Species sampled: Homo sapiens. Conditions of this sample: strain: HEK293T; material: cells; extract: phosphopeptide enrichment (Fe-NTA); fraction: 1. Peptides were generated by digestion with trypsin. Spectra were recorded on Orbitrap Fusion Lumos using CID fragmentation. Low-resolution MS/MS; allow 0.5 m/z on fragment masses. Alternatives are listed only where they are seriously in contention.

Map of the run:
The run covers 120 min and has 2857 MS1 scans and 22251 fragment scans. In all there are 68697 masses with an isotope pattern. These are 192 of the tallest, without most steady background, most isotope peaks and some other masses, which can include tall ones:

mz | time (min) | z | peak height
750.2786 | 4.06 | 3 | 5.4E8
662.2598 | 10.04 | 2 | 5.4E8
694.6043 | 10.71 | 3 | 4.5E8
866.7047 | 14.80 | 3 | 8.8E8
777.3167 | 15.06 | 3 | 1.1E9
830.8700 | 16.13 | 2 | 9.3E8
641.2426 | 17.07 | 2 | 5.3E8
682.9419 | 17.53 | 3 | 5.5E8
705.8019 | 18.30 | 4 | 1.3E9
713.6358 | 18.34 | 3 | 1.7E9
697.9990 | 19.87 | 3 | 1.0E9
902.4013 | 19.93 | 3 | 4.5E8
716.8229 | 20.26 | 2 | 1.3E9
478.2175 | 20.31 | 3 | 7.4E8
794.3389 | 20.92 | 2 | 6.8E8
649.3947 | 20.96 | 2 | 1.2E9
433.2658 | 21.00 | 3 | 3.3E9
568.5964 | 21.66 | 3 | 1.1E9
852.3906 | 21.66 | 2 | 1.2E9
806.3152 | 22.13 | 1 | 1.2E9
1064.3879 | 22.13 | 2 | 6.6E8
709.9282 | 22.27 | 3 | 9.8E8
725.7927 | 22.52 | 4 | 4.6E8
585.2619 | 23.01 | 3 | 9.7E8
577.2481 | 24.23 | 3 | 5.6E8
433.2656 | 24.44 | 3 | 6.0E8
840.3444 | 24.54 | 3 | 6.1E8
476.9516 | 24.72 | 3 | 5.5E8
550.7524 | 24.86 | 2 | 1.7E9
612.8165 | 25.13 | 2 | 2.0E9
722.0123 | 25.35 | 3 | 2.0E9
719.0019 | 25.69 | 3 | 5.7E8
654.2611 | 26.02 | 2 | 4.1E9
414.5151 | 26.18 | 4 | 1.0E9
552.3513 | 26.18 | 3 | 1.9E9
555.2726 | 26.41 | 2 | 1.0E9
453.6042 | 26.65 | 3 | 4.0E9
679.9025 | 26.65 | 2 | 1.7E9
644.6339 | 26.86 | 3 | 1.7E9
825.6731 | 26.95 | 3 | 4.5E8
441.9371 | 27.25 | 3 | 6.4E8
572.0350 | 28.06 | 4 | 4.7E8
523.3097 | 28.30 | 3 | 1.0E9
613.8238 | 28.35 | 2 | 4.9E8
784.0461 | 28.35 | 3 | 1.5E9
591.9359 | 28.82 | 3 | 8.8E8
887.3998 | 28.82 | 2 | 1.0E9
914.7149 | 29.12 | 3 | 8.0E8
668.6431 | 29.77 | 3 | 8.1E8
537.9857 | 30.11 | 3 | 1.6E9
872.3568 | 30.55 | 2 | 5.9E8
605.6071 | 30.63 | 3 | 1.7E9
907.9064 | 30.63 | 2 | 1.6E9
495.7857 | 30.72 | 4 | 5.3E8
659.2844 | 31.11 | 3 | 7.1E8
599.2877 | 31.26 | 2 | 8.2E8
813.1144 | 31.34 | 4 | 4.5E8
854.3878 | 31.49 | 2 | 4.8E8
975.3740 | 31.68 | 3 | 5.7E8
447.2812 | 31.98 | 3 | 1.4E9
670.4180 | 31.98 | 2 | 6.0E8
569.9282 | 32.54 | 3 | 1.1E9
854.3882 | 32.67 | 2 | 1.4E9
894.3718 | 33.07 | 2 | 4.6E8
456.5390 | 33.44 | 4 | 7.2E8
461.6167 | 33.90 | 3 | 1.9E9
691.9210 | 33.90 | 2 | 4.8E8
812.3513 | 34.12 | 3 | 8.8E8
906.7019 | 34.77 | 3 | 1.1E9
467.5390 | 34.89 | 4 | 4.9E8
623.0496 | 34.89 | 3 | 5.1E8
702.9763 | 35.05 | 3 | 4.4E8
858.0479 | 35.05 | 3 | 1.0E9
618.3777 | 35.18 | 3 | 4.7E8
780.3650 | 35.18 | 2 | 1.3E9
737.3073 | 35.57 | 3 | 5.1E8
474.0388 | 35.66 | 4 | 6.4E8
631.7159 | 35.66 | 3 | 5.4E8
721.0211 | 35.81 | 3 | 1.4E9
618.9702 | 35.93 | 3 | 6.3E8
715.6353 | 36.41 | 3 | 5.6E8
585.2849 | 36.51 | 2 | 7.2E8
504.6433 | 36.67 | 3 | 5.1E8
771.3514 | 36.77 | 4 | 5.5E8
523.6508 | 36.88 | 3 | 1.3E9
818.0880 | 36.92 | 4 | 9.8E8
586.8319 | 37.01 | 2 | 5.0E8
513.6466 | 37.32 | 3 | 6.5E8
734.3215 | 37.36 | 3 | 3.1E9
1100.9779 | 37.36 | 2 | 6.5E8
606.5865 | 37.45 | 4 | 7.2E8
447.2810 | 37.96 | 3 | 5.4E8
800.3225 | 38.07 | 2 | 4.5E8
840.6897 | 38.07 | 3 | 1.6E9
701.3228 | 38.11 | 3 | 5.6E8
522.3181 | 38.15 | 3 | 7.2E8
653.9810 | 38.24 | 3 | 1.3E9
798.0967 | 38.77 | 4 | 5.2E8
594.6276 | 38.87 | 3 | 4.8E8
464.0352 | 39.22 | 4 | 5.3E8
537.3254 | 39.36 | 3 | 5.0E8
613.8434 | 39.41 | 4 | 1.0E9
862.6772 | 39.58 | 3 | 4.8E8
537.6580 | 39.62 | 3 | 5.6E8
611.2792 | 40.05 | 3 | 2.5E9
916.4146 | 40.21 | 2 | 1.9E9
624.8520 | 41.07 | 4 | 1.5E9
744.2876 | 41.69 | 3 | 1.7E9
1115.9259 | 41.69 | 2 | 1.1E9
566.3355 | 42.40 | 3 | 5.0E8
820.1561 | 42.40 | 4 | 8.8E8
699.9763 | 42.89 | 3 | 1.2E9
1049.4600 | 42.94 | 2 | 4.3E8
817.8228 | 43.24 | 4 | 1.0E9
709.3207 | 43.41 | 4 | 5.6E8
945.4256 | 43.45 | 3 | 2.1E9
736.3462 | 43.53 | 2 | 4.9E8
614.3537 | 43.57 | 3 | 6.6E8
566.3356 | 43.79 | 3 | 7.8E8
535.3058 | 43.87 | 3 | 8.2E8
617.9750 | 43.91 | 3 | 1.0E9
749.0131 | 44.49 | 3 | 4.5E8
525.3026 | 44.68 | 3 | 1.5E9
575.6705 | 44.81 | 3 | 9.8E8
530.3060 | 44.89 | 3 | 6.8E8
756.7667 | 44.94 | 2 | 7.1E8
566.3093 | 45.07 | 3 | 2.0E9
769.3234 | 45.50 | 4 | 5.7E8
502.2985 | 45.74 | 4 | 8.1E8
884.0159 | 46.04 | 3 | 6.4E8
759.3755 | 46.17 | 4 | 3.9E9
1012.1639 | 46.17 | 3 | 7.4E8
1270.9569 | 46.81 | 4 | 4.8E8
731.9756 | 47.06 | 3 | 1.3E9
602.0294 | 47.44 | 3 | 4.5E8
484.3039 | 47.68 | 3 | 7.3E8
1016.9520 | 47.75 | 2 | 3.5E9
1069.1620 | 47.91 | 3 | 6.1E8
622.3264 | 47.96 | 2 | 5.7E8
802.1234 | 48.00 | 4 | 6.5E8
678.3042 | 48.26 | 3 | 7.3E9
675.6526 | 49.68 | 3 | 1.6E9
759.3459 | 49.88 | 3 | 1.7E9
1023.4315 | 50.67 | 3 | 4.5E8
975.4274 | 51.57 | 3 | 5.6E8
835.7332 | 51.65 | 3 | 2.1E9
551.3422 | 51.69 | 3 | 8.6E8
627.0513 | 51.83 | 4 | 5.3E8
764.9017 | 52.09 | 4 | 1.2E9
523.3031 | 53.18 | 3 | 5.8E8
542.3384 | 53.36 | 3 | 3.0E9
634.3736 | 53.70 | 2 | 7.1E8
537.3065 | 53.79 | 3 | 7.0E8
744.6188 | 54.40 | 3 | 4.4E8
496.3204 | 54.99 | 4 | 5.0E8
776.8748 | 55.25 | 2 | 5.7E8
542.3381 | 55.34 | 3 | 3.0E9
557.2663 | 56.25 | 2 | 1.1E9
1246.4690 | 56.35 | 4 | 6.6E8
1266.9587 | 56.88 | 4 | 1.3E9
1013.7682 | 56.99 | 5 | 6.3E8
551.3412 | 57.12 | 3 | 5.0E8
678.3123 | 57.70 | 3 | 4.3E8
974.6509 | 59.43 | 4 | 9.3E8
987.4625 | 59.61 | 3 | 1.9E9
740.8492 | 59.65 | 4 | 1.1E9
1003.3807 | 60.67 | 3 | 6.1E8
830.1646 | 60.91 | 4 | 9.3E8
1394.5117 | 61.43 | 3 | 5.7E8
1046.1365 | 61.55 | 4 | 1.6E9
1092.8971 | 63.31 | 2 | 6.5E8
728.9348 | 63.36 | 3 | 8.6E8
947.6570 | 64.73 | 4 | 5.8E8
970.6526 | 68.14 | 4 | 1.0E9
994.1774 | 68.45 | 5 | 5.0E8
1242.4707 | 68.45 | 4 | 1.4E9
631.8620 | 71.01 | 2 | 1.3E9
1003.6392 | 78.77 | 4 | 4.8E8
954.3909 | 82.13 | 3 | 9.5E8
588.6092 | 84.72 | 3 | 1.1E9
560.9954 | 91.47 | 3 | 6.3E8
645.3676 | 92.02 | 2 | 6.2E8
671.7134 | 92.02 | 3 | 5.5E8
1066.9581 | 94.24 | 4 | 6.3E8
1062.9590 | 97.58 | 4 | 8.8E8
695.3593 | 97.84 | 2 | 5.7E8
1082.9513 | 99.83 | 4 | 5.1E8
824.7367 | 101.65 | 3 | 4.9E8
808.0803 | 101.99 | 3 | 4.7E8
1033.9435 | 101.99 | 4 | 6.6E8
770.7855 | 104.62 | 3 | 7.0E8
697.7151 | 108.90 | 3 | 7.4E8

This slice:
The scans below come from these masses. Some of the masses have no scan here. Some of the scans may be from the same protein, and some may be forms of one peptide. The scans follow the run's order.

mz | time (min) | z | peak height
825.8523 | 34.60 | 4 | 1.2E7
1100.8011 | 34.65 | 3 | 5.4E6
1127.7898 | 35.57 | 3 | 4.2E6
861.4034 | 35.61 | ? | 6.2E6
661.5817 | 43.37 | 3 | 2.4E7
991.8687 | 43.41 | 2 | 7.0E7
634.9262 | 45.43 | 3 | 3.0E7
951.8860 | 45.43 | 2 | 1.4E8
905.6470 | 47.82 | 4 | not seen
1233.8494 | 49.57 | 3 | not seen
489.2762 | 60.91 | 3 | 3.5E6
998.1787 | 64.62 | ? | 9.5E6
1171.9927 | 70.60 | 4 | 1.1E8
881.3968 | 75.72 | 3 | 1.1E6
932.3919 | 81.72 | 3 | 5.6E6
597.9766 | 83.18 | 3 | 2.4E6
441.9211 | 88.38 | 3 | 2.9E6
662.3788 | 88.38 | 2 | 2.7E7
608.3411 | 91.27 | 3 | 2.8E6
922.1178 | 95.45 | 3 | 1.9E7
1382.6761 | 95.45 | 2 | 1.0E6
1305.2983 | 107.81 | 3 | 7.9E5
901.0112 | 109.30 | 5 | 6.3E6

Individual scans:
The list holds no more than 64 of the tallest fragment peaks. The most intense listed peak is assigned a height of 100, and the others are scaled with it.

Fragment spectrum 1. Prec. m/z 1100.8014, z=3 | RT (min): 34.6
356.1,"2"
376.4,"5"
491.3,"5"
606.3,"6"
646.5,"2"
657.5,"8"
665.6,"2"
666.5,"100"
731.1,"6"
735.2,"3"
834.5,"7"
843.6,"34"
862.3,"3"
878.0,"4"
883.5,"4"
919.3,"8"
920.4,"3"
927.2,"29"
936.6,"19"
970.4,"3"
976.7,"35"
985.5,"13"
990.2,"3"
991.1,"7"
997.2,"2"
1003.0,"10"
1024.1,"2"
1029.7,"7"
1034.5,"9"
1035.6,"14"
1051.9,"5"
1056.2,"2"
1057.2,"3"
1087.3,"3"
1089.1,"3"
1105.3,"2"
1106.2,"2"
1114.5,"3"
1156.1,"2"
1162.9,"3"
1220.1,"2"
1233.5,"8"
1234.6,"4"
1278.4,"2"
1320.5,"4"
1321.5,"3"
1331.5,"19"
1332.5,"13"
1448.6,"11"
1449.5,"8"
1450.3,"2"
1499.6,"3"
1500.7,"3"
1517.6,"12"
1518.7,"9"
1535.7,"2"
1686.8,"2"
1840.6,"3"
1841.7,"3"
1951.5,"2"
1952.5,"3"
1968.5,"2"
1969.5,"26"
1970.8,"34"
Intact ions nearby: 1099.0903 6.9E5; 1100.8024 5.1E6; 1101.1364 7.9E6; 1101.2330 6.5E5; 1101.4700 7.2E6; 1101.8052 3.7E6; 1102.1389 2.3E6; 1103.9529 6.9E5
Peptide: [TMT6plex]-GETETDQNESQS[Phospho]PQEPEEGPSEDDK[TMT6plex] [99%]
Explained peaks:
m/z 376.4: y1+
m/z 491.3: y2+
m/z 606.3: y3+
m/z 666.5: y10++
m/z 735.2: y4+
m/z 843.6: y13++
m/z 862.3: b6+
m/z 878.0: y14-H3PO4++
m/z 919.3: y6+
m/z 920.4: y6+ iso1
m/z 927.2: y14++
m/z 936.6: b15-H3PO4++
m/z 976.7: b15-H2O++
m/z 985.5: b15++ or y16-H3PO4++
m/z 991.1: y15++
m/z 1034.5: y16++
m/z 1105.3: y8+
m/z 1106.2: y8+ iso1
m/z 1156.1: y18++
m/z 1162.9: b18++
m/z 1220.1: y19++
m/z 1233.5: b9+
m/z 1320.5: b10+
m/z 1321.5: b10+ iso1
m/z 1331.5: y10+
m/z 1332.5: y10+ iso1
m/z 1448.6: b11+
m/z 1449.5: b11+ iso1
m/z 1517.6: b12-H3PO4+
m/z 1518.7: b12-H3PO4+ iso1
m/z 1840.6: b14+
m/z 1841.7: b14+ iso1

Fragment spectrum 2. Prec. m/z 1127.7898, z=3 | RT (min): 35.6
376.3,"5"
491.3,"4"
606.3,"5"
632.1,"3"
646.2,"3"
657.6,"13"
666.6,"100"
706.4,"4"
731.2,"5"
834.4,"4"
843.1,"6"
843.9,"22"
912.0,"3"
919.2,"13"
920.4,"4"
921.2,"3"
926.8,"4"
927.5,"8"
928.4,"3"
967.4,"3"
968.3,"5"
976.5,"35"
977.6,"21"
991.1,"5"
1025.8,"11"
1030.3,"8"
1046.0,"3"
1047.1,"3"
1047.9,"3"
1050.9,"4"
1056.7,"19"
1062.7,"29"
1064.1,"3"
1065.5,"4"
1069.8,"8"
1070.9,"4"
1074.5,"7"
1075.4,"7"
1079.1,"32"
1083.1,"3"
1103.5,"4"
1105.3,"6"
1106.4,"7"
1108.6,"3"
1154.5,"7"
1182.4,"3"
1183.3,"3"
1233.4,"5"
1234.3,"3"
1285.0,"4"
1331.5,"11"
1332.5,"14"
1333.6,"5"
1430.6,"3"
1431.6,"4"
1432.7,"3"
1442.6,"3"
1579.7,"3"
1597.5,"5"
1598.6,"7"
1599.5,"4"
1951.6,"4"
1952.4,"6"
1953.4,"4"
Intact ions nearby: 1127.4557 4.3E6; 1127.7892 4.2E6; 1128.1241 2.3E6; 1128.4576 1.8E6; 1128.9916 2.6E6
Peptide: [TMT6plex]-GETETDQNES[Phospho]QS[Phospho]PQEPEEGPSEDDK[TMT6plex] with an M+1 precursor [70%]; [TMT6plex]-GETET[Phospho]DQNESQS[Phospho]PQEPEEGPSEDDK[TMT6plex] with an M+1 precursor [15%]
Same sequence; the site is what is uncertain.
Explained peaks (first sequence):
m/z 376.3: y1+
m/z 491.3: y2+
m/z 606.3: y3+
m/z 646.2: b4+
m/z 666.6: y10++
m/z 912.0: b14-H3PO4++
m/z 919.2: y6+
m/z 920.4: y6+ iso1
m/z 926.8: y14++
m/z 976.5: y7+
m/z 977.6: y7+ iso1
m/z 991.1: y15++
m/z 1025.8: b15++ or y16-H3PO4++
m/z 1074.5: y16++
m/z 1105.3: y8+
m/z 1182.4: b19-H3PO4++
m/z 1233.4: b9+
m/z 1234.3: b9+ iso1
m/z 1331.5: y10+
m/z 1430.6: b11-H3PO4+
m/z 1431.6: b11-H3PO4+ iso1
m/z 1442.6: y11-H2O+
m/z 1597.5: b12-H3PO4+
m/z 1951.6: b15-H3PO4+
m/z 1952.4: b15-H3PO4+ iso1

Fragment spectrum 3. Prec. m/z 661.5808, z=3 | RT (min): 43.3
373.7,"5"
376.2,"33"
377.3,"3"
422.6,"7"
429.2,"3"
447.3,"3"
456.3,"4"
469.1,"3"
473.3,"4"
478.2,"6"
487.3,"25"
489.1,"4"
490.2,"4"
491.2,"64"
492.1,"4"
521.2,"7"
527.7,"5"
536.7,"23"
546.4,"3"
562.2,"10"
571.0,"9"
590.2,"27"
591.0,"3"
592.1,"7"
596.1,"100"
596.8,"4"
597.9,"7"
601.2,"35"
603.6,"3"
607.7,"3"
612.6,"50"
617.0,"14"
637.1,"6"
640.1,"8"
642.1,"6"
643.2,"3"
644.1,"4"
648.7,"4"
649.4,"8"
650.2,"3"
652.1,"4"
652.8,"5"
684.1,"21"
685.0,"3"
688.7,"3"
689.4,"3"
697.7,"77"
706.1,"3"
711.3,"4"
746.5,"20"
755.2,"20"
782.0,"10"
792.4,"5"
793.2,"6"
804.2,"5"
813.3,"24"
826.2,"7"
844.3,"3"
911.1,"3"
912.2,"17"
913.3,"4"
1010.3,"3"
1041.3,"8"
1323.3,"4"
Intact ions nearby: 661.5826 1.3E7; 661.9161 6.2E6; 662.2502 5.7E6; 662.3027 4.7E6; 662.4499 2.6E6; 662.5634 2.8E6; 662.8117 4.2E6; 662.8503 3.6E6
Peptide: [Acetyl]-S[Phospho]DNDDIEVES[Phospho]DADK[TMT6plex] [99%]
Explained peaks:
m/z 373.7: y5-H3PO4++
m/z 376.2: y1+
m/z 377.3: y1+ iso1
m/z 473.3: y2-H2O+
m/z 487.3: y6++
m/z 491.2: y2+
m/z 492.1: y2+ iso1
m/z 521.2: b9-H3PO4++
m/z 536.7: y7++
m/z 562.2: y3+
m/z 571.0: b5-H3PO4+
m/z 601.2: y8++
m/z 684.1: b6-H3PO4+
m/z 685.0: b6-H3PO4+ iso1
m/z 697.7: b12-H3PO4++
m/z 711.3: b11++
m/z 746.5: b12++ or y5-H3PO4+
m/z 755.2: b13-H3PO4++
m/z 782.0: b6+
m/z 804.2: b13++
m/z 813.3: b7-H3PO4+
m/z 826.2: y5-H2O+
m/z 844.3: y5+
m/z 911.1: b7+
m/z 912.2: b8-H3PO4+
m/z 913.3: b8-H3PO4+ iso1
m/z 1010.3: b8+
m/z 1041.3: b9-H3PO4+
m/z 1323.3: b11-H3PO4+

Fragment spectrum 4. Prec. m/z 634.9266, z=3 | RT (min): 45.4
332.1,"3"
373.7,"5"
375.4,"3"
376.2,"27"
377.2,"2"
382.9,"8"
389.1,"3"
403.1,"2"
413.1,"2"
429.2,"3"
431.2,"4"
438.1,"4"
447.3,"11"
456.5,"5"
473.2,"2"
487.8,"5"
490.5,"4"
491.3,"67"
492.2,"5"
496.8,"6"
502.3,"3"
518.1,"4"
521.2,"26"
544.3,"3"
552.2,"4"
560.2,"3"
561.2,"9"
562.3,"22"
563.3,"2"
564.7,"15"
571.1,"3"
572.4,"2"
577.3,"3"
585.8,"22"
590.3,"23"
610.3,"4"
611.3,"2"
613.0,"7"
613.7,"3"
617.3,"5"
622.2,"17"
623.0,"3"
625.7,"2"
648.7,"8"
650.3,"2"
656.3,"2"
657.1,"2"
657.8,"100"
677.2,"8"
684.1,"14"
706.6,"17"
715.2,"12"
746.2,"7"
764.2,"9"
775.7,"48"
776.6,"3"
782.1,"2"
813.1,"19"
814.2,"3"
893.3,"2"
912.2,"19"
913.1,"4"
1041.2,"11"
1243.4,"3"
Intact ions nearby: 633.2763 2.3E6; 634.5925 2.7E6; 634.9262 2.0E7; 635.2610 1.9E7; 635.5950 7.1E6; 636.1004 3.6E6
Against scan 3, the neutral mass is about 79.96 Da lighter. Shared peaks include scan 3's b6+, y1+, y2+ and y3+.
Peptide: [Acetyl]-S[Phospho]DNDDIEVESDADK[TMT6plex] [99%]
Explained peaks:
m/z 376.2: y1+
m/z 377.2: y1+ iso1
m/z 447.3: y6++ or b7-H2O++
m/z 473.2: y2-H2O+
m/z 491.3: y2+
m/z 492.2: y2+ iso1
m/z 521.2: b9-H3PO4++
m/z 544.3: y3-H2O+
m/z 561.2: y8++ or b9-H2O++
m/z 562.3: y3+
m/z 563.3: y3+ iso1
m/z 564.7: b10-H3PO4++
m/z 571.1: b5-H3PO4+
m/z 613.7: b10++
m/z 622.2: b11-H3PO4++
m/z 657.8: b12-H3PO4++
m/z 677.2: y4+
m/z 684.1: b6-H3PO4+
m/z 706.6: b12++
m/z 715.2: b13-H3PO4++
m/z 782.1: b6+
m/z 893.3: y6+
m/z 1041.2: b9-H3PO4+
m/z 1243.4: b11-H3PO4+

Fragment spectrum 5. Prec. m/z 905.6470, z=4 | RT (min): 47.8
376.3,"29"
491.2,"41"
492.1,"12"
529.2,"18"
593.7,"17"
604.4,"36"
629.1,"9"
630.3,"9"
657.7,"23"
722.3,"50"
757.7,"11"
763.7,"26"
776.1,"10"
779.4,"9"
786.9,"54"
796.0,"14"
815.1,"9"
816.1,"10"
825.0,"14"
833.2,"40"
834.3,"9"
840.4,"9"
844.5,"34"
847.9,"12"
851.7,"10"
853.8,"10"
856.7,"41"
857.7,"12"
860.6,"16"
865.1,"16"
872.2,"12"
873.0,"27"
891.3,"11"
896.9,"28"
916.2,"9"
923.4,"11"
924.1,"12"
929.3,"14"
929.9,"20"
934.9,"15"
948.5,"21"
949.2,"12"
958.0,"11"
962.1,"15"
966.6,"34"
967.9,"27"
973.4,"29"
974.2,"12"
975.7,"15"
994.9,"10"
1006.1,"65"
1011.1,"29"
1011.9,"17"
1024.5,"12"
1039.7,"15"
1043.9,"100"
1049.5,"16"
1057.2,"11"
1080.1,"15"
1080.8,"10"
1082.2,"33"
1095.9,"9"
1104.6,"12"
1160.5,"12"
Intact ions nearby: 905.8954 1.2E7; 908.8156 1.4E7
Peptide: [TMT6plex]-M[Oxidation]HDGELEEQEEDDEK[TMT6plex]S[Phospho]DSEGGDLDK[TMT6plex] [80%]; [TMT6plex]-M[Oxidation]HDGELEEQEEDDEK[TMT6plex]SDS[Phospho]EGGDLDK[TMT6plex] [20%]
Same sequence; the site is what is uncertain.
Explained peaks (first sequence):
m/z 376.3: y1+
m/z 491.2: y2+
m/z 492.1: y2+ iso1
m/z 529.2: b7++
m/z 593.7: b8++
m/z 604.4: y3+
m/z 629.1: b3+
m/z 722.3: b10++
m/z 786.9: b11++ or b16-H3PO4+++
m/z 833.2: y6+
m/z 834.3: y6+ iso1
m/z 844.5: b12++
m/z 860.6: y12-H3PO4++
m/z 966.6: b14++
m/z 1006.1: b22+++
m/z 1024.5: y14++
m/z 1043.9: b23+++
m/z 1049.5: y8+
m/z 1082.2: b24+++ or y24+++
m/z 1104.6: y16-H3PO4++

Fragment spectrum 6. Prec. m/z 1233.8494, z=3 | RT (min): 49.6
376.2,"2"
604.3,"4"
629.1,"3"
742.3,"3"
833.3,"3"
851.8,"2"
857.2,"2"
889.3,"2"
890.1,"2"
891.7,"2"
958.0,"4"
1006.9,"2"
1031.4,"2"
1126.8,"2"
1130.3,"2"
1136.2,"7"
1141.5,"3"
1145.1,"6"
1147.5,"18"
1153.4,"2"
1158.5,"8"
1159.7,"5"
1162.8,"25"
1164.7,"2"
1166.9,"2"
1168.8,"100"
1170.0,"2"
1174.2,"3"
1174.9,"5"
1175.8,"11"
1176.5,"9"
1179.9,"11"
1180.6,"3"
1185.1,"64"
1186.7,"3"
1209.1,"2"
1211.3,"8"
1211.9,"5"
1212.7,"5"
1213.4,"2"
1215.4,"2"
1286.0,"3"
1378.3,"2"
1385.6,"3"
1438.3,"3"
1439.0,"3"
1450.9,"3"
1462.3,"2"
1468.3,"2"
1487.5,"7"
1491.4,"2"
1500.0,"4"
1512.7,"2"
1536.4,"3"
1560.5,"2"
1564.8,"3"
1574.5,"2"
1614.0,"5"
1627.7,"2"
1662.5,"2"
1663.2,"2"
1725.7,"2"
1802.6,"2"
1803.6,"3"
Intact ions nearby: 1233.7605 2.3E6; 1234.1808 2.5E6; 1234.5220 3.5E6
Peptide: [TMT6plex]-M[Oxidation]HDGELEEQEEDDEK[TMT6plex]S[Phospho]DS[Phospho]EGGDLDK[TMT6plex] [98%]
Explained peaks:
m/z 376.2: y1+
m/z 604.3: y3+
m/z 1006.9: y13++
m/z 1136.2: b15-H2O++
m/z 1179.9: b16-H3PO4++
m/z 1186.7: b8+
m/z 1286.0: b17++
m/z 1385.6: b19-H3PO4++
m/z 1487.5: y22-H3PO4++
m/z 1500.0: b22-H3PO4++
m/z 1536.4: y22++
m/z 1614.0: b24-H3PO4++
m/z 1802.6: b13+

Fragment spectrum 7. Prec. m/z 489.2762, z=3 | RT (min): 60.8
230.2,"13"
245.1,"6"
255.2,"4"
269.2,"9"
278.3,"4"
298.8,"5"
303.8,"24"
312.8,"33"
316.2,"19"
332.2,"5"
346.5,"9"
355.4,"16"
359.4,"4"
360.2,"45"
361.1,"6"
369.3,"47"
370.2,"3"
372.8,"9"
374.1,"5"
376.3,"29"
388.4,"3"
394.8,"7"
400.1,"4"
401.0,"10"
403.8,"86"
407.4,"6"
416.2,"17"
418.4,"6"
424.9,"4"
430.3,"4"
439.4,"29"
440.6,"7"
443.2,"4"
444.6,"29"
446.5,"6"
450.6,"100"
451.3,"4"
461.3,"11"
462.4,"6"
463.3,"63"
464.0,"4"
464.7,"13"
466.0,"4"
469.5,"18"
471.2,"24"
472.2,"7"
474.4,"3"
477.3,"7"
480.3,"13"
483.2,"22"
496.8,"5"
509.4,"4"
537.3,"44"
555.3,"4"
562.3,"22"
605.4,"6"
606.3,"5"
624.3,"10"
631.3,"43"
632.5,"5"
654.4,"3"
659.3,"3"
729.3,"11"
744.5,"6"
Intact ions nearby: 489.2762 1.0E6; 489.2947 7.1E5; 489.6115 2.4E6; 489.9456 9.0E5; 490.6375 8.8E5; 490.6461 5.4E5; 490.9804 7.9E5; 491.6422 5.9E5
Peptide: [TMT6plex]-LGHSLS[Phospho]VSK[TMT6plex] [98%]
Explained peaks:
m/z 269.2: b3++
m/z 303.8: b4-H2O++
m/z 312.8: b4++
m/z 316.2: y4-H3PO4++
m/z 360.2: b5-H2O++
m/z 369.3: b5++
m/z 372.8: y5-H3PO4++
m/z 376.3: y1+
m/z 403.8: b6-H3PO4++
m/z 416.2: y6-H3PO4++
m/z 463.3: y2+
m/z 483.2: prec-H2O+++
m/z 496.8: b8-H3PO4++
m/z 537.3: b3+
m/z 562.3: y3+
m/z 624.3: b4+
m/z 631.3: y4-H3PO4+
m/z 632.5: y4-H3PO4+ iso1
m/z 729.3: y4+

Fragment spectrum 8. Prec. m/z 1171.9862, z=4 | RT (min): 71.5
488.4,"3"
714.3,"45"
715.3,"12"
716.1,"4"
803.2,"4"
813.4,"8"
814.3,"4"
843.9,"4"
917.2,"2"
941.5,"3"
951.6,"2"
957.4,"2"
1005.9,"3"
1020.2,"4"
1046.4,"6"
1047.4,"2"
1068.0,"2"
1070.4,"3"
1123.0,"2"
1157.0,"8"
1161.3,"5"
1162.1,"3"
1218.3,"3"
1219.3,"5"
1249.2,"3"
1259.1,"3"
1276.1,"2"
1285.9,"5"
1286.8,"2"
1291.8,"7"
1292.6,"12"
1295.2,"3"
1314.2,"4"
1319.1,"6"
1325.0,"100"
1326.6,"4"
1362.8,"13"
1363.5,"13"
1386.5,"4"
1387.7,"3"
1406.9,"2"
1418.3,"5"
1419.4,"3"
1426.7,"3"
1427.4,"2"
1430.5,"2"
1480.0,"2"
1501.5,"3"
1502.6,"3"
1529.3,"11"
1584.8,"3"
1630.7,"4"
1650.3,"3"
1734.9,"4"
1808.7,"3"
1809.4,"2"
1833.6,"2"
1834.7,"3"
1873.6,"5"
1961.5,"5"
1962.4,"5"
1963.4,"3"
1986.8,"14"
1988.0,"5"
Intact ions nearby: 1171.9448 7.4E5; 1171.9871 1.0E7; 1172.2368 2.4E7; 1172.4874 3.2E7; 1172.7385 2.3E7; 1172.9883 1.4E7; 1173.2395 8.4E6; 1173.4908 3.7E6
Peptide: [TMT6plex]-EADEEGGEN[Deamidated]GPADQGFQPQEEEEREDSDT[Phospho]EEQVPEALER [90%]
Explained peaks:
m/z 488.4: y4+
m/z 714.3: y6+
m/z 715.3: y6+ iso1
m/z 803.2: b5+
m/z 813.4: y7+
m/z 814.3: y7+ iso1
m/z 917.2: b7+
m/z 941.5: y8+
m/z 1046.4: b8+
m/z 1047.4: b8+ iso1
m/z 1070.4: y9+
m/z 1161.3: b9+
m/z 1162.1: b9+ iso1
m/z 1218.3: b10+
m/z 1362.8: y22++
m/z 1363.5: y11-NH3+
m/z 1386.5: b12+
m/z 1387.7: b12+ iso1
m/z 1426.7: y23++
m/z 1501.5: b13+
m/z 1502.6: b13+ iso1
m/z 1650.3: y27++
m/z 1833.6: b16+
m/z 1834.7: b16+ iso1
m/z 1961.5: b17+
m/z 1962.4: b17+ iso1
m/z 1986.8: b33++

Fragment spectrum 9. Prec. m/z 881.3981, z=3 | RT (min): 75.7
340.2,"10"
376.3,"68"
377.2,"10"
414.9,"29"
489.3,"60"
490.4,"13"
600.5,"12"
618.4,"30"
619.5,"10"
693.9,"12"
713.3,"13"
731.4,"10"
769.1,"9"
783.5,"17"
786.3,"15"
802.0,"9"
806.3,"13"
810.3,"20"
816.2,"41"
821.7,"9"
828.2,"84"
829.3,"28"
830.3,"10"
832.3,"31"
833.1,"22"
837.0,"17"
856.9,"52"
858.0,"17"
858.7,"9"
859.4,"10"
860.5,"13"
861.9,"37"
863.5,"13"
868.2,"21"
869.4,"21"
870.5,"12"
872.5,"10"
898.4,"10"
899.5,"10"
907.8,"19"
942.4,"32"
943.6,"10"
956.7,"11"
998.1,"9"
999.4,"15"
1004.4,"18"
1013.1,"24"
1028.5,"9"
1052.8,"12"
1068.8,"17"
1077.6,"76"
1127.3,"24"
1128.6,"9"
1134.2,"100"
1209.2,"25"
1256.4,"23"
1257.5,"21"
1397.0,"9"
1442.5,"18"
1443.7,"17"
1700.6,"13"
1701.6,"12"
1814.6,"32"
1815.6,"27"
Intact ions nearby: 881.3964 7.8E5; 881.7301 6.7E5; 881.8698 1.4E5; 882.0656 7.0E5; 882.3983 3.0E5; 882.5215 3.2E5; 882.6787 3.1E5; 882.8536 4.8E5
Peptide: [TMT6plex]-GGEDT[Phospho]DNEEGEEENPLEIK[TMT6plex] [99%]
Explained peaks:
m/z 376.3: y1+
m/z 377.2: y1+ iso1
m/z 414.9: y5++
m/z 489.3: y2+
m/z 490.4: y2+ iso1
m/z 618.4: y3+
m/z 619.5: y3+ iso1
m/z 693.9: y10++
m/z 731.4: y4+
m/z 769.1: b5+
m/z 786.3: b6-H3PO4+ or b12++
m/z 802.0: b13-H3PO4++
m/z 907.8: b14++ or b15-H3PO4++
m/z 942.4: y6+
m/z 943.6: y6+ iso1
m/z 956.7: b15++
m/z 1013.1: b16++
m/z 1077.6: b17++
m/z 1127.3: b8+
m/z 1134.2: b18++
m/z 1256.4: b9+
m/z 1257.5: b9+ iso1
m/z 1442.5: b11+
m/z 1443.7: b11+ iso1
m/z 1700.6: b13+
m/z 1701.6: b13+ iso1
m/z 1814.6: b14+
m/z 1815.6: b14+ iso1

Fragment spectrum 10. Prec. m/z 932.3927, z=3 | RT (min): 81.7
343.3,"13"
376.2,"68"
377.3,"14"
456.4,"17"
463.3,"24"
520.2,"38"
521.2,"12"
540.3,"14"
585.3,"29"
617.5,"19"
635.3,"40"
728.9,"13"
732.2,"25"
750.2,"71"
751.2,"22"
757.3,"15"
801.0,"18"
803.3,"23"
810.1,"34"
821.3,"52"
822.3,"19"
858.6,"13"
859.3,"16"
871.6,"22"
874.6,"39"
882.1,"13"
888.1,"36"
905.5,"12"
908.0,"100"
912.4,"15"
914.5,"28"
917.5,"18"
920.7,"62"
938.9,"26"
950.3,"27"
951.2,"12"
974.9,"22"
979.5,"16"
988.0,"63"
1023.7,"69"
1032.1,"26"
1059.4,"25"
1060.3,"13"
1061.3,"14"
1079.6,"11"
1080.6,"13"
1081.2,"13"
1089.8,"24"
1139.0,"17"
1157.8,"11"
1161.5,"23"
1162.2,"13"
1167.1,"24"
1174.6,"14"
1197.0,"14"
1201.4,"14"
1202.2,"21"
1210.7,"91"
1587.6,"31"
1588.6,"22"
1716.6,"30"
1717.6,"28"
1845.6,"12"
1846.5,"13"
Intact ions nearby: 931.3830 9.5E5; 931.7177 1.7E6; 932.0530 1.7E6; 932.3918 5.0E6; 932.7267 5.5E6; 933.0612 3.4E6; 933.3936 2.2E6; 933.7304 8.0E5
Peptide: [TMT6plex]-ILEGDNGMDS[Phospho]DMEEEADDGSK[TMT6plex] [99%]
Explained peaks:
m/z 343.3: b1+
m/z 376.2: y1+
m/z 377.3: y1+ iso1
m/z 456.4: b2+
m/z 463.3: y2+
m/z 520.2: y3+
m/z 521.2: y3+ iso1
m/z 540.3: y8++
m/z 585.3: b3+
m/z 635.3: y4+
m/z 728.9: b11++
m/z 732.2: y5-H2O+
m/z 750.2: y5+
m/z 751.2: y5+ iso1
m/z 757.3: b5+
m/z 803.3: y6-H2O+
m/z 810.1: b13-H3PO4++
m/z 821.3: y6+
m/z 822.3: y6+ iso1
m/z 859.3: b13++
m/z 874.6: b14-H3PO4++
m/z 914.5: b14-H2O++
m/z 938.9: b15-H3PO4++
m/z 950.3: y7+
m/z 951.2: y7+ iso1
m/z 988.0: b15++
m/z 1023.7: b16++
m/z 1032.1: b17-H3PO4++
m/z 1059.4: b8+
m/z 1060.3: b8+ iso1
m/z 1079.6: y8+
m/z 1081.2: b17++
m/z 1157.8: b19-H2O++
m/z 1161.5: b20-H3PO4++ or y19-H2O++
m/z 1167.1: b19++
m/z 1174.6: b9+
m/z 1201.4: b20-H2O++
m/z 1210.7: b20++
m/z 1587.6: b12+
m/z 1588.6: b12+ iso1
m/z 1716.6: b13+
m/z 1717.6: b13+ iso1
m/z 1845.6: b14+
m/z 1846.5: b14+ iso1

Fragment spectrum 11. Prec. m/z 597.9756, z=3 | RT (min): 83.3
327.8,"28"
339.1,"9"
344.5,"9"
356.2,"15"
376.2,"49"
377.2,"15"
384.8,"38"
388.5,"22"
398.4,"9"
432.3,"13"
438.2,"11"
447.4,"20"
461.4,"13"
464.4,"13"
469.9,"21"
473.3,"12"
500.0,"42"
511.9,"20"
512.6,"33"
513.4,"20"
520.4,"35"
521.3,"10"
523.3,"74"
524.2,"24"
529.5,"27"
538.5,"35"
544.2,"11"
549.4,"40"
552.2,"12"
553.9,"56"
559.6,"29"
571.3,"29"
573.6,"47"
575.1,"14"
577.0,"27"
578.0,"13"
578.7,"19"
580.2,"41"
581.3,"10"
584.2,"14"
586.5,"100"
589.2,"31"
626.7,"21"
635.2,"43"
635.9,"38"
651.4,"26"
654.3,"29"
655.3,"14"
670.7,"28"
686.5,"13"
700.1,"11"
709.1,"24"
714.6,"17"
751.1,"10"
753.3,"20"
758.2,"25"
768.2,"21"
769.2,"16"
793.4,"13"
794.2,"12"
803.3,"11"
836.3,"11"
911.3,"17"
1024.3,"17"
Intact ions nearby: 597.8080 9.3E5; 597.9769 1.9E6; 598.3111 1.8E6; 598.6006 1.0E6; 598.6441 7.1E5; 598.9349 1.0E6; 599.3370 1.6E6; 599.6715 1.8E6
Peptide: [TMT6plex]-SVS[Phospho]VATGLNMM[Oxidation]K[TMT6plex] [80%]; [TMT6plex]-S[Phospho]VSVATGLNMM[Oxidation]K[TMT6plex] [20%]
Same sequence; the site is what is uncertain.
Explained peaks (first sequence):
m/z 376.2: y1+
m/z 377.2: y1+ iso1
m/z 384.8: y4++
m/z 469.9: y6++
m/z 512.6: b8++
m/z 520.4: y7++
m/z 523.3: y2+
m/z 524.2: y2+ iso1
m/z 586.5: b10-H3PO4++
m/z 635.2: b10++
m/z 654.3: y3+
m/z 753.3: b5+
m/z 768.2: y4+
m/z 911.3: b7+

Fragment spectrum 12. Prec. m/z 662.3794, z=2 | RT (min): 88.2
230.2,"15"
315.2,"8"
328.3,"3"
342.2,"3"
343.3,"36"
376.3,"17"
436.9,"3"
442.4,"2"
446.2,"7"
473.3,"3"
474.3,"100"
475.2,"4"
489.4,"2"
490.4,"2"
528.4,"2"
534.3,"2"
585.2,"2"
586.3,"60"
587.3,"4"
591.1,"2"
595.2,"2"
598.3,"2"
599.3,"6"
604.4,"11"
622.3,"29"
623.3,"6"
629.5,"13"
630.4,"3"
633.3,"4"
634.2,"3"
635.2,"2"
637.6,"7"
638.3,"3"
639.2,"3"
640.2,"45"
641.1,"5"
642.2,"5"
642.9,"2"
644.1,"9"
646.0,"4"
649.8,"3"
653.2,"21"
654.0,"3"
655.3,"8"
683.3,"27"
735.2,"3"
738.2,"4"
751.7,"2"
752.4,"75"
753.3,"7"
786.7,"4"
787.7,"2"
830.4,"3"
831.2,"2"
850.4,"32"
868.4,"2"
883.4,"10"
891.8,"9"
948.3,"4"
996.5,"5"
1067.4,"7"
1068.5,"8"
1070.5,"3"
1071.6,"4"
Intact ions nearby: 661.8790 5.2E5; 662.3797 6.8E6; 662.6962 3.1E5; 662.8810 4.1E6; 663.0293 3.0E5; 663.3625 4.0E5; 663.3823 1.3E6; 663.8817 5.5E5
Peptide: [TMT6plex]-LMPS[Phospho]PLK[TMT6plex] [99%]
Explained peaks:
m/z 315.2: a1+
m/z 343.3: b1+
m/z 376.3: y1+
m/z 446.2: a2+
m/z 474.3: b2+
m/z 475.2: b2+ iso1
m/z 489.4: y2+
m/z 586.3: y3+
m/z 587.3: y3+ iso1
m/z 640.2: b4-H3PO4+
m/z 641.1: b4-H3PO4+ iso1
m/z 653.2: prec-H2O++
m/z 655.3: y4-H3PO4+
m/z 738.2: b4+
m/z 752.4: y5-H3PO4+
m/z 850.4: y5+
m/z 883.4: y6-H3PO4+
m/z 948.3: b6+

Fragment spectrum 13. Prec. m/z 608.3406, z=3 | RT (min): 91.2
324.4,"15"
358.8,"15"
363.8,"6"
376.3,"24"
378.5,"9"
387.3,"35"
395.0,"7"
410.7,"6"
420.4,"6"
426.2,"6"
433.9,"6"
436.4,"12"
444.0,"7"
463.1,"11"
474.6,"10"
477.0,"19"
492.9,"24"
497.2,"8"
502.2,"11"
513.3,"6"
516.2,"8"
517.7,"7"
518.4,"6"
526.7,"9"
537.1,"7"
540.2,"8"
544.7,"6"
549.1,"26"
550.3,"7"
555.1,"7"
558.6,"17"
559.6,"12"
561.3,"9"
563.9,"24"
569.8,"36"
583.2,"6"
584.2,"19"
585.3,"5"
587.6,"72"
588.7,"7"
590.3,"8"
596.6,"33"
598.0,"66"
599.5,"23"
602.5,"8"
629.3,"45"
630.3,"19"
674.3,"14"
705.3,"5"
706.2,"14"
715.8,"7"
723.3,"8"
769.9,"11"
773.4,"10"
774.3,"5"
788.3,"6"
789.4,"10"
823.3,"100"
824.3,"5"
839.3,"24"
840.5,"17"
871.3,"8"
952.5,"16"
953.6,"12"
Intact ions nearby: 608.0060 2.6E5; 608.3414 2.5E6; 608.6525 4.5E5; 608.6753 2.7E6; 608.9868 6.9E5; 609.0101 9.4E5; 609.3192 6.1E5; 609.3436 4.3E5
Peptide: [TMT6plex]-ANTIPIIGS[Phospho]PSSK[TMT6plex] [99%]
Explained peaks:
m/z 324.4: y4++
m/z 376.3: y1+
m/z 387.3: y6-H3PO4++ or a2+
m/z 420.4: b6++
m/z 436.4: y6++
m/z 463.1: y2+
m/z 477.0: b7++
m/z 492.9: y7++
m/z 516.2: b3+
m/z 549.1: y8++ or y9-H3PO4++
m/z 598.0: y9++
m/z 602.5: prec-H2O+++
m/z 629.3: b4+
m/z 630.3: b4+ iso1
m/z 773.4: y6-H3PO4+
m/z 774.3: y6-H3PO4+ iso1
m/z 839.3: b6+
m/z 840.5: b6+ iso1
m/z 871.3: y6+
m/z 952.5: b7+
m/z 953.6: b7+ iso1

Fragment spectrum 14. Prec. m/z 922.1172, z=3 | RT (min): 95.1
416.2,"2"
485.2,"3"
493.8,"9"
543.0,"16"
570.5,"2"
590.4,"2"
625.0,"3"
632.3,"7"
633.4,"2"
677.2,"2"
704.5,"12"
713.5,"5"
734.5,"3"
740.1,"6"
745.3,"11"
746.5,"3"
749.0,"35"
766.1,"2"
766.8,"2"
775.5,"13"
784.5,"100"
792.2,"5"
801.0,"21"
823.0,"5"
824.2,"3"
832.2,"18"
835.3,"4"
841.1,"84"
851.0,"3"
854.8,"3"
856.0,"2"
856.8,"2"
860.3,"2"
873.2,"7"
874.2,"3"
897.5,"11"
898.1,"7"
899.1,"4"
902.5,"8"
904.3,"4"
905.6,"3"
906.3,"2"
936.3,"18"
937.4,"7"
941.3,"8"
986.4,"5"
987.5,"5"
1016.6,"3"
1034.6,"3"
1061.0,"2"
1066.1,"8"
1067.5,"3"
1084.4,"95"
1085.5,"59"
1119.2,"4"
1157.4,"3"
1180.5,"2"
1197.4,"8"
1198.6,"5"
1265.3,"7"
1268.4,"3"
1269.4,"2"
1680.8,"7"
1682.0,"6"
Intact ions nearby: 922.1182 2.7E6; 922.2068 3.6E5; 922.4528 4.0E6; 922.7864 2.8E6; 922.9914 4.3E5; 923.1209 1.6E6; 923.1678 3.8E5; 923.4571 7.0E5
Peptide: [TMT6plex]-VSSSSGTTPFSSAAALPPGSYAS[Phospho]LGR [85%]; [TMT6plex]-VSSSSGTTPFSSAAALPPGS[Phospho]YASLGR [10%]
Same sequence; the site is what is uncertain.
Explained peaks (first sequence):
m/z 416.2: b2+
m/z 493.8: y10-H3PO4++
m/z 543.0: y10++
m/z 677.2: b5+
m/z 704.5: b13-H2O++
m/z 749.0: b14++
m/z 775.5: b15-H2O++
m/z 784.5: b15++
m/z 792.2: y8-H3PO4+
m/z 835.3: b7+
m/z 841.1: b16++
m/z 936.3: b8+
m/z 937.4: b8+ iso1
m/z 986.4: y10-H3PO4+
m/z 1084.4: y10+
m/z 1085.5: y10+ iso1
m/z 1197.4: y11+
m/z 1268.4: y12+
m/z 1269.4: y12+ iso1
m/z 1680.8: b16+
m/z 1682.0: b16+ iso1

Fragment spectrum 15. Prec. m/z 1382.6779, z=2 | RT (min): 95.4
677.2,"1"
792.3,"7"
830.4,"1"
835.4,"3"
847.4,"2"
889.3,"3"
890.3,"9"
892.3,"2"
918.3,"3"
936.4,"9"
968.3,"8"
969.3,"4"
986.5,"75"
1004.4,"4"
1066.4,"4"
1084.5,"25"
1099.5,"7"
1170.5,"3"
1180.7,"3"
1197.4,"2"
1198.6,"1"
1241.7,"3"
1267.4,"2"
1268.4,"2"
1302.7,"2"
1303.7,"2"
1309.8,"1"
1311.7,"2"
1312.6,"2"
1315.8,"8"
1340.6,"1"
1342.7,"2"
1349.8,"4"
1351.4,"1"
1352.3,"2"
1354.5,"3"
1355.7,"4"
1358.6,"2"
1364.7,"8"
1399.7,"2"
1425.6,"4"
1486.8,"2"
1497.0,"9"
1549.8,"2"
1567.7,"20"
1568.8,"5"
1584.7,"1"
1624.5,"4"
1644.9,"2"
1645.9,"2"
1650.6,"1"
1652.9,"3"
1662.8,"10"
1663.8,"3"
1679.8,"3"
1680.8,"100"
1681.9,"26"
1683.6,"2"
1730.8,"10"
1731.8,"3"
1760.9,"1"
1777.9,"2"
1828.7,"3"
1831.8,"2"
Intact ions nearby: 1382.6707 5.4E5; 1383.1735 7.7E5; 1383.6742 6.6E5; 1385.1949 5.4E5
Same neutral mass as scan 14, at another charge and at about the same time. A modification may sit on another residue here, which would move the fragments between the two sites. Shared peaks include scan 14's b7+, b8+, b16+, y10+ and y11+.
Peptide: [TMT6plex]-VSSSSGTTPFSSAAALPPGS[Phospho]YASLGR [55%]; [TMT6plex]-VSSSSGTTPFSSAAALPPGSYAS[Phospho]LGR [45%]
Same sequence; the site is what is uncertain.
Explained peaks (first sequence):
m/z 792.3: y8-H3PO4+
m/z 835.4: b7+
m/z 889.3: y9-H3PO4+
m/z 890.3: y8+
m/z 918.3: b8-H2O+
m/z 936.4: b8+
m/z 986.5: y10-H3PO4+
m/z 1066.4: y10-H2O+
m/z 1084.5: y10+
m/z 1099.5: y11-H3PO4+
m/z 1170.5: y12-H3PO4+
m/z 1180.7: b10+
m/z 1197.4: y11+
m/z 1198.6: y11+ iso1
m/z 1241.7: y13-H3PO4+
m/z 1399.7: y15-H3PO4+
m/z 1425.6: b13+
m/z 1486.8: y16-H3PO4+
m/z 1567.7: b15+
m/z 1568.8: b15+ iso1
m/z 1652.9: a16+
m/z 1662.8: b16-H2O+
m/z 1680.8: b16+
m/z 1681.9: b16+ iso1
m/z 1730.8: y18-H3PO4+
m/z 1777.9: b17+
m/z 1831.8: y19-H3PO4+

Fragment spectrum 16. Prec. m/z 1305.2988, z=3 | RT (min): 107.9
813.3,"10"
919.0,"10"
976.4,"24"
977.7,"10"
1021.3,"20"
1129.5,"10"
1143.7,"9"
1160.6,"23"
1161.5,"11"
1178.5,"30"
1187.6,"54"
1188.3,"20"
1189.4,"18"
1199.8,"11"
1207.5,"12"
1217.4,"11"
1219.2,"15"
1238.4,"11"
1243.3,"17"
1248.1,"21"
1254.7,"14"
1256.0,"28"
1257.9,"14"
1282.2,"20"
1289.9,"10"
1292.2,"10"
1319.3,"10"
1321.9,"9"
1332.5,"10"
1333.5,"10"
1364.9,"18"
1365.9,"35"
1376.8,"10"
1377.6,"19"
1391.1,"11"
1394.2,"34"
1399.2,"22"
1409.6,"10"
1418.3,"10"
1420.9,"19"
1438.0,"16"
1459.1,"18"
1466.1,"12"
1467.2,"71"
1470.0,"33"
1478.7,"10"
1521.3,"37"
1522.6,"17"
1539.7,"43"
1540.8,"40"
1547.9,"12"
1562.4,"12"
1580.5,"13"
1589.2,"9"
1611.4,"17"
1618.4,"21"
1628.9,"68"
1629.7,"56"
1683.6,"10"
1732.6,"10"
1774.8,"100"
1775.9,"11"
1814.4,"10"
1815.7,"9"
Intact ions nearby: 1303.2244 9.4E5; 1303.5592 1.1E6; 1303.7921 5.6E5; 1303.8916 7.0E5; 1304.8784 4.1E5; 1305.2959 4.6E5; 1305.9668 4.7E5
Peptide: [TMT6plex]-GGATPLSYPSPGPQPPGPSWTATFDPVPTDAPTS[Phospho]PR with an M+1 precursor [45%]; [TMT6plex]-GGATPLSYPSPGPQPPGPSWTATFDPVPT[Phospho]DAPTSPR with an M+1 precursor [20%]; [TMT6plex]-GGATPLSYPSPGPQPPGPSWTATFDPVPTDAPT[Phospho]SPR with an M+1 precursor [10%]
Same sequence; the site is what is uncertain.
Explained peaks (first sequence):
m/z 813.3: b7+
m/z 976.4: b8+
m/z 1021.3: y9+
m/z 1160.6: b10+
m/z 1161.5: b10+ iso1
m/z 1187.6: y22++
m/z 1217.4: y11+
m/z 1282.2: b24-H2O++
m/z 1332.5: y12+
m/z 1333.5: y12+ iso1
m/z 1420.9: y27++
m/z 1539.7: b14+
m/z 1540.8: b14+ iso1
m/z 1580.5: y14+

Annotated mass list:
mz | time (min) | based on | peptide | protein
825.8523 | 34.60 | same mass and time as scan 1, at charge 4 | [TMT6plex]-GETETDQNESQS[Phospho]PQEPEEGPSEDDK[TMT6plex] | MDN1
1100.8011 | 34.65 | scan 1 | [TMT6plex]-GETETDQNESQS[Phospho]PQEPEEGPSEDDK[TMT6plex] | MDN1
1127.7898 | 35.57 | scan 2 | [TMT6plex]-GETETDQNES[Phospho]QS[Phospho]PQEPEEGPSEDDK[TMT6plex] with an M+1 precursor (site uncertain) | MDN1
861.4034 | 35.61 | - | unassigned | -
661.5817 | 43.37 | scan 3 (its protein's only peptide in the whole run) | [Acetyl]-S[Phospho]DNDDIEVES[Phospho]DADK[TMT6plex] | MAX (rests on one peptide)
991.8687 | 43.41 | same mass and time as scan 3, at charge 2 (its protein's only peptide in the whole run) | [Acetyl]-S[Phospho]DNDDIEVES[Phospho]DADK[TMT6plex] | MAX (rests on one peptide)
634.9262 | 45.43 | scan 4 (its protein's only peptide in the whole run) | [Acetyl]-S[Phospho]DNDDIEVESDADK[TMT6plex] | MAX (rests on one peptide)
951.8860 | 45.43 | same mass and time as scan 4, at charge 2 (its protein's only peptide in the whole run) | [Acetyl]-S[Phospho]DNDDIEVESDADK[TMT6plex] | MAX (rests on one peptide)
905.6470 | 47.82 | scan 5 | [TMT6plex]-M[Oxidation]HDGELEEQEEDDEK[TMT6plex]S[Phospho]DSEGGDLDK[TMT6plex] (site uncertain) | MDN1
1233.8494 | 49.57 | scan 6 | [TMT6plex]-M[Oxidation]HDGELEEQEEDDEK[TMT6plex]S[Phospho]DS[Phospho]EGGDLDK[TMT6plex] | MDN1
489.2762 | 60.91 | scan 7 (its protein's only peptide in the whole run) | [TMT6plex]-LGHSLS[Phospho]VSK[TMT6plex] | JCAD (rests on one peptide)
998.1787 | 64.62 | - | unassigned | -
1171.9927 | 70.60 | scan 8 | [TMT6plex]-EADEEGGEN[Deamidated]GPADQGFQPQEEEEREDSDT[Phospho]EEQVPEALER | MDN1
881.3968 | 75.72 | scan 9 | [TMT6plex]-GGEDT[Phospho]DNEEGEEENPLEIK[TMT6plex] | MDN1
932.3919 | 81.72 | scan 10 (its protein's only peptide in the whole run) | [TMT6plex]-ILEGDNGMDS[Phospho]DMEEEADDGSK[TMT6plex] | CAAP1 (rests on one peptide)
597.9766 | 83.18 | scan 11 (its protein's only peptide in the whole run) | [TMT6plex]-SVS[Phospho]VATGLNMM[Oxidation]K[TMT6plex] (site uncertain) | BAIAP2L1 (rests on one peptide)
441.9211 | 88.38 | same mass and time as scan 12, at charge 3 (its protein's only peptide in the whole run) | [TMT6plex]-LMPS[Phospho]PLK[TMT6plex] | KIF18A (rests on one peptide)
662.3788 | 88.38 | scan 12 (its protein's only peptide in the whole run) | [TMT6plex]-LMPS[Phospho]PLK[TMT6plex] | KIF18A (rests on one peptide)
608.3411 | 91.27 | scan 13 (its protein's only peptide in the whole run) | [TMT6plex]-ANTIPIIGS[Phospho]PSSK[TMT6plex] | FAM13A (rests on one peptide)
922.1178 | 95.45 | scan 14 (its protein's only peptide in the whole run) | [TMT6plex]-VSSSSGTTPFSSAAALPPGSYAS[Phospho]LGR (site uncertain) | CLASP1 (rests on one peptide)
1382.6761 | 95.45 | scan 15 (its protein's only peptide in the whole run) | [TMT6plex]-VSSSSGTTPFSSAAALPPGS[Phospho]YASLGR (site uncertain) | CLASP1 (rests on one peptide)
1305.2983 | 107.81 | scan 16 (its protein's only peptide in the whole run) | [TMT6plex]-GGATPLSYPSPGPQPPGPSWTATFDPVPTDAPTS[Phospho]PR with an M+1 precursor (only a guess) | PPP6R1, if the peptide is right (rests on one peptide)
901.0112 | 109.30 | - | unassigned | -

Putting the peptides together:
- Scans 1, 2, 5, 6, 8 and 9: 4 peptides of Midasin (MDN1, Q9NU22). These scans cover residues 4737-4761, 4894-4912, 4926-4950 and 4989-5027 of its 5596 residues.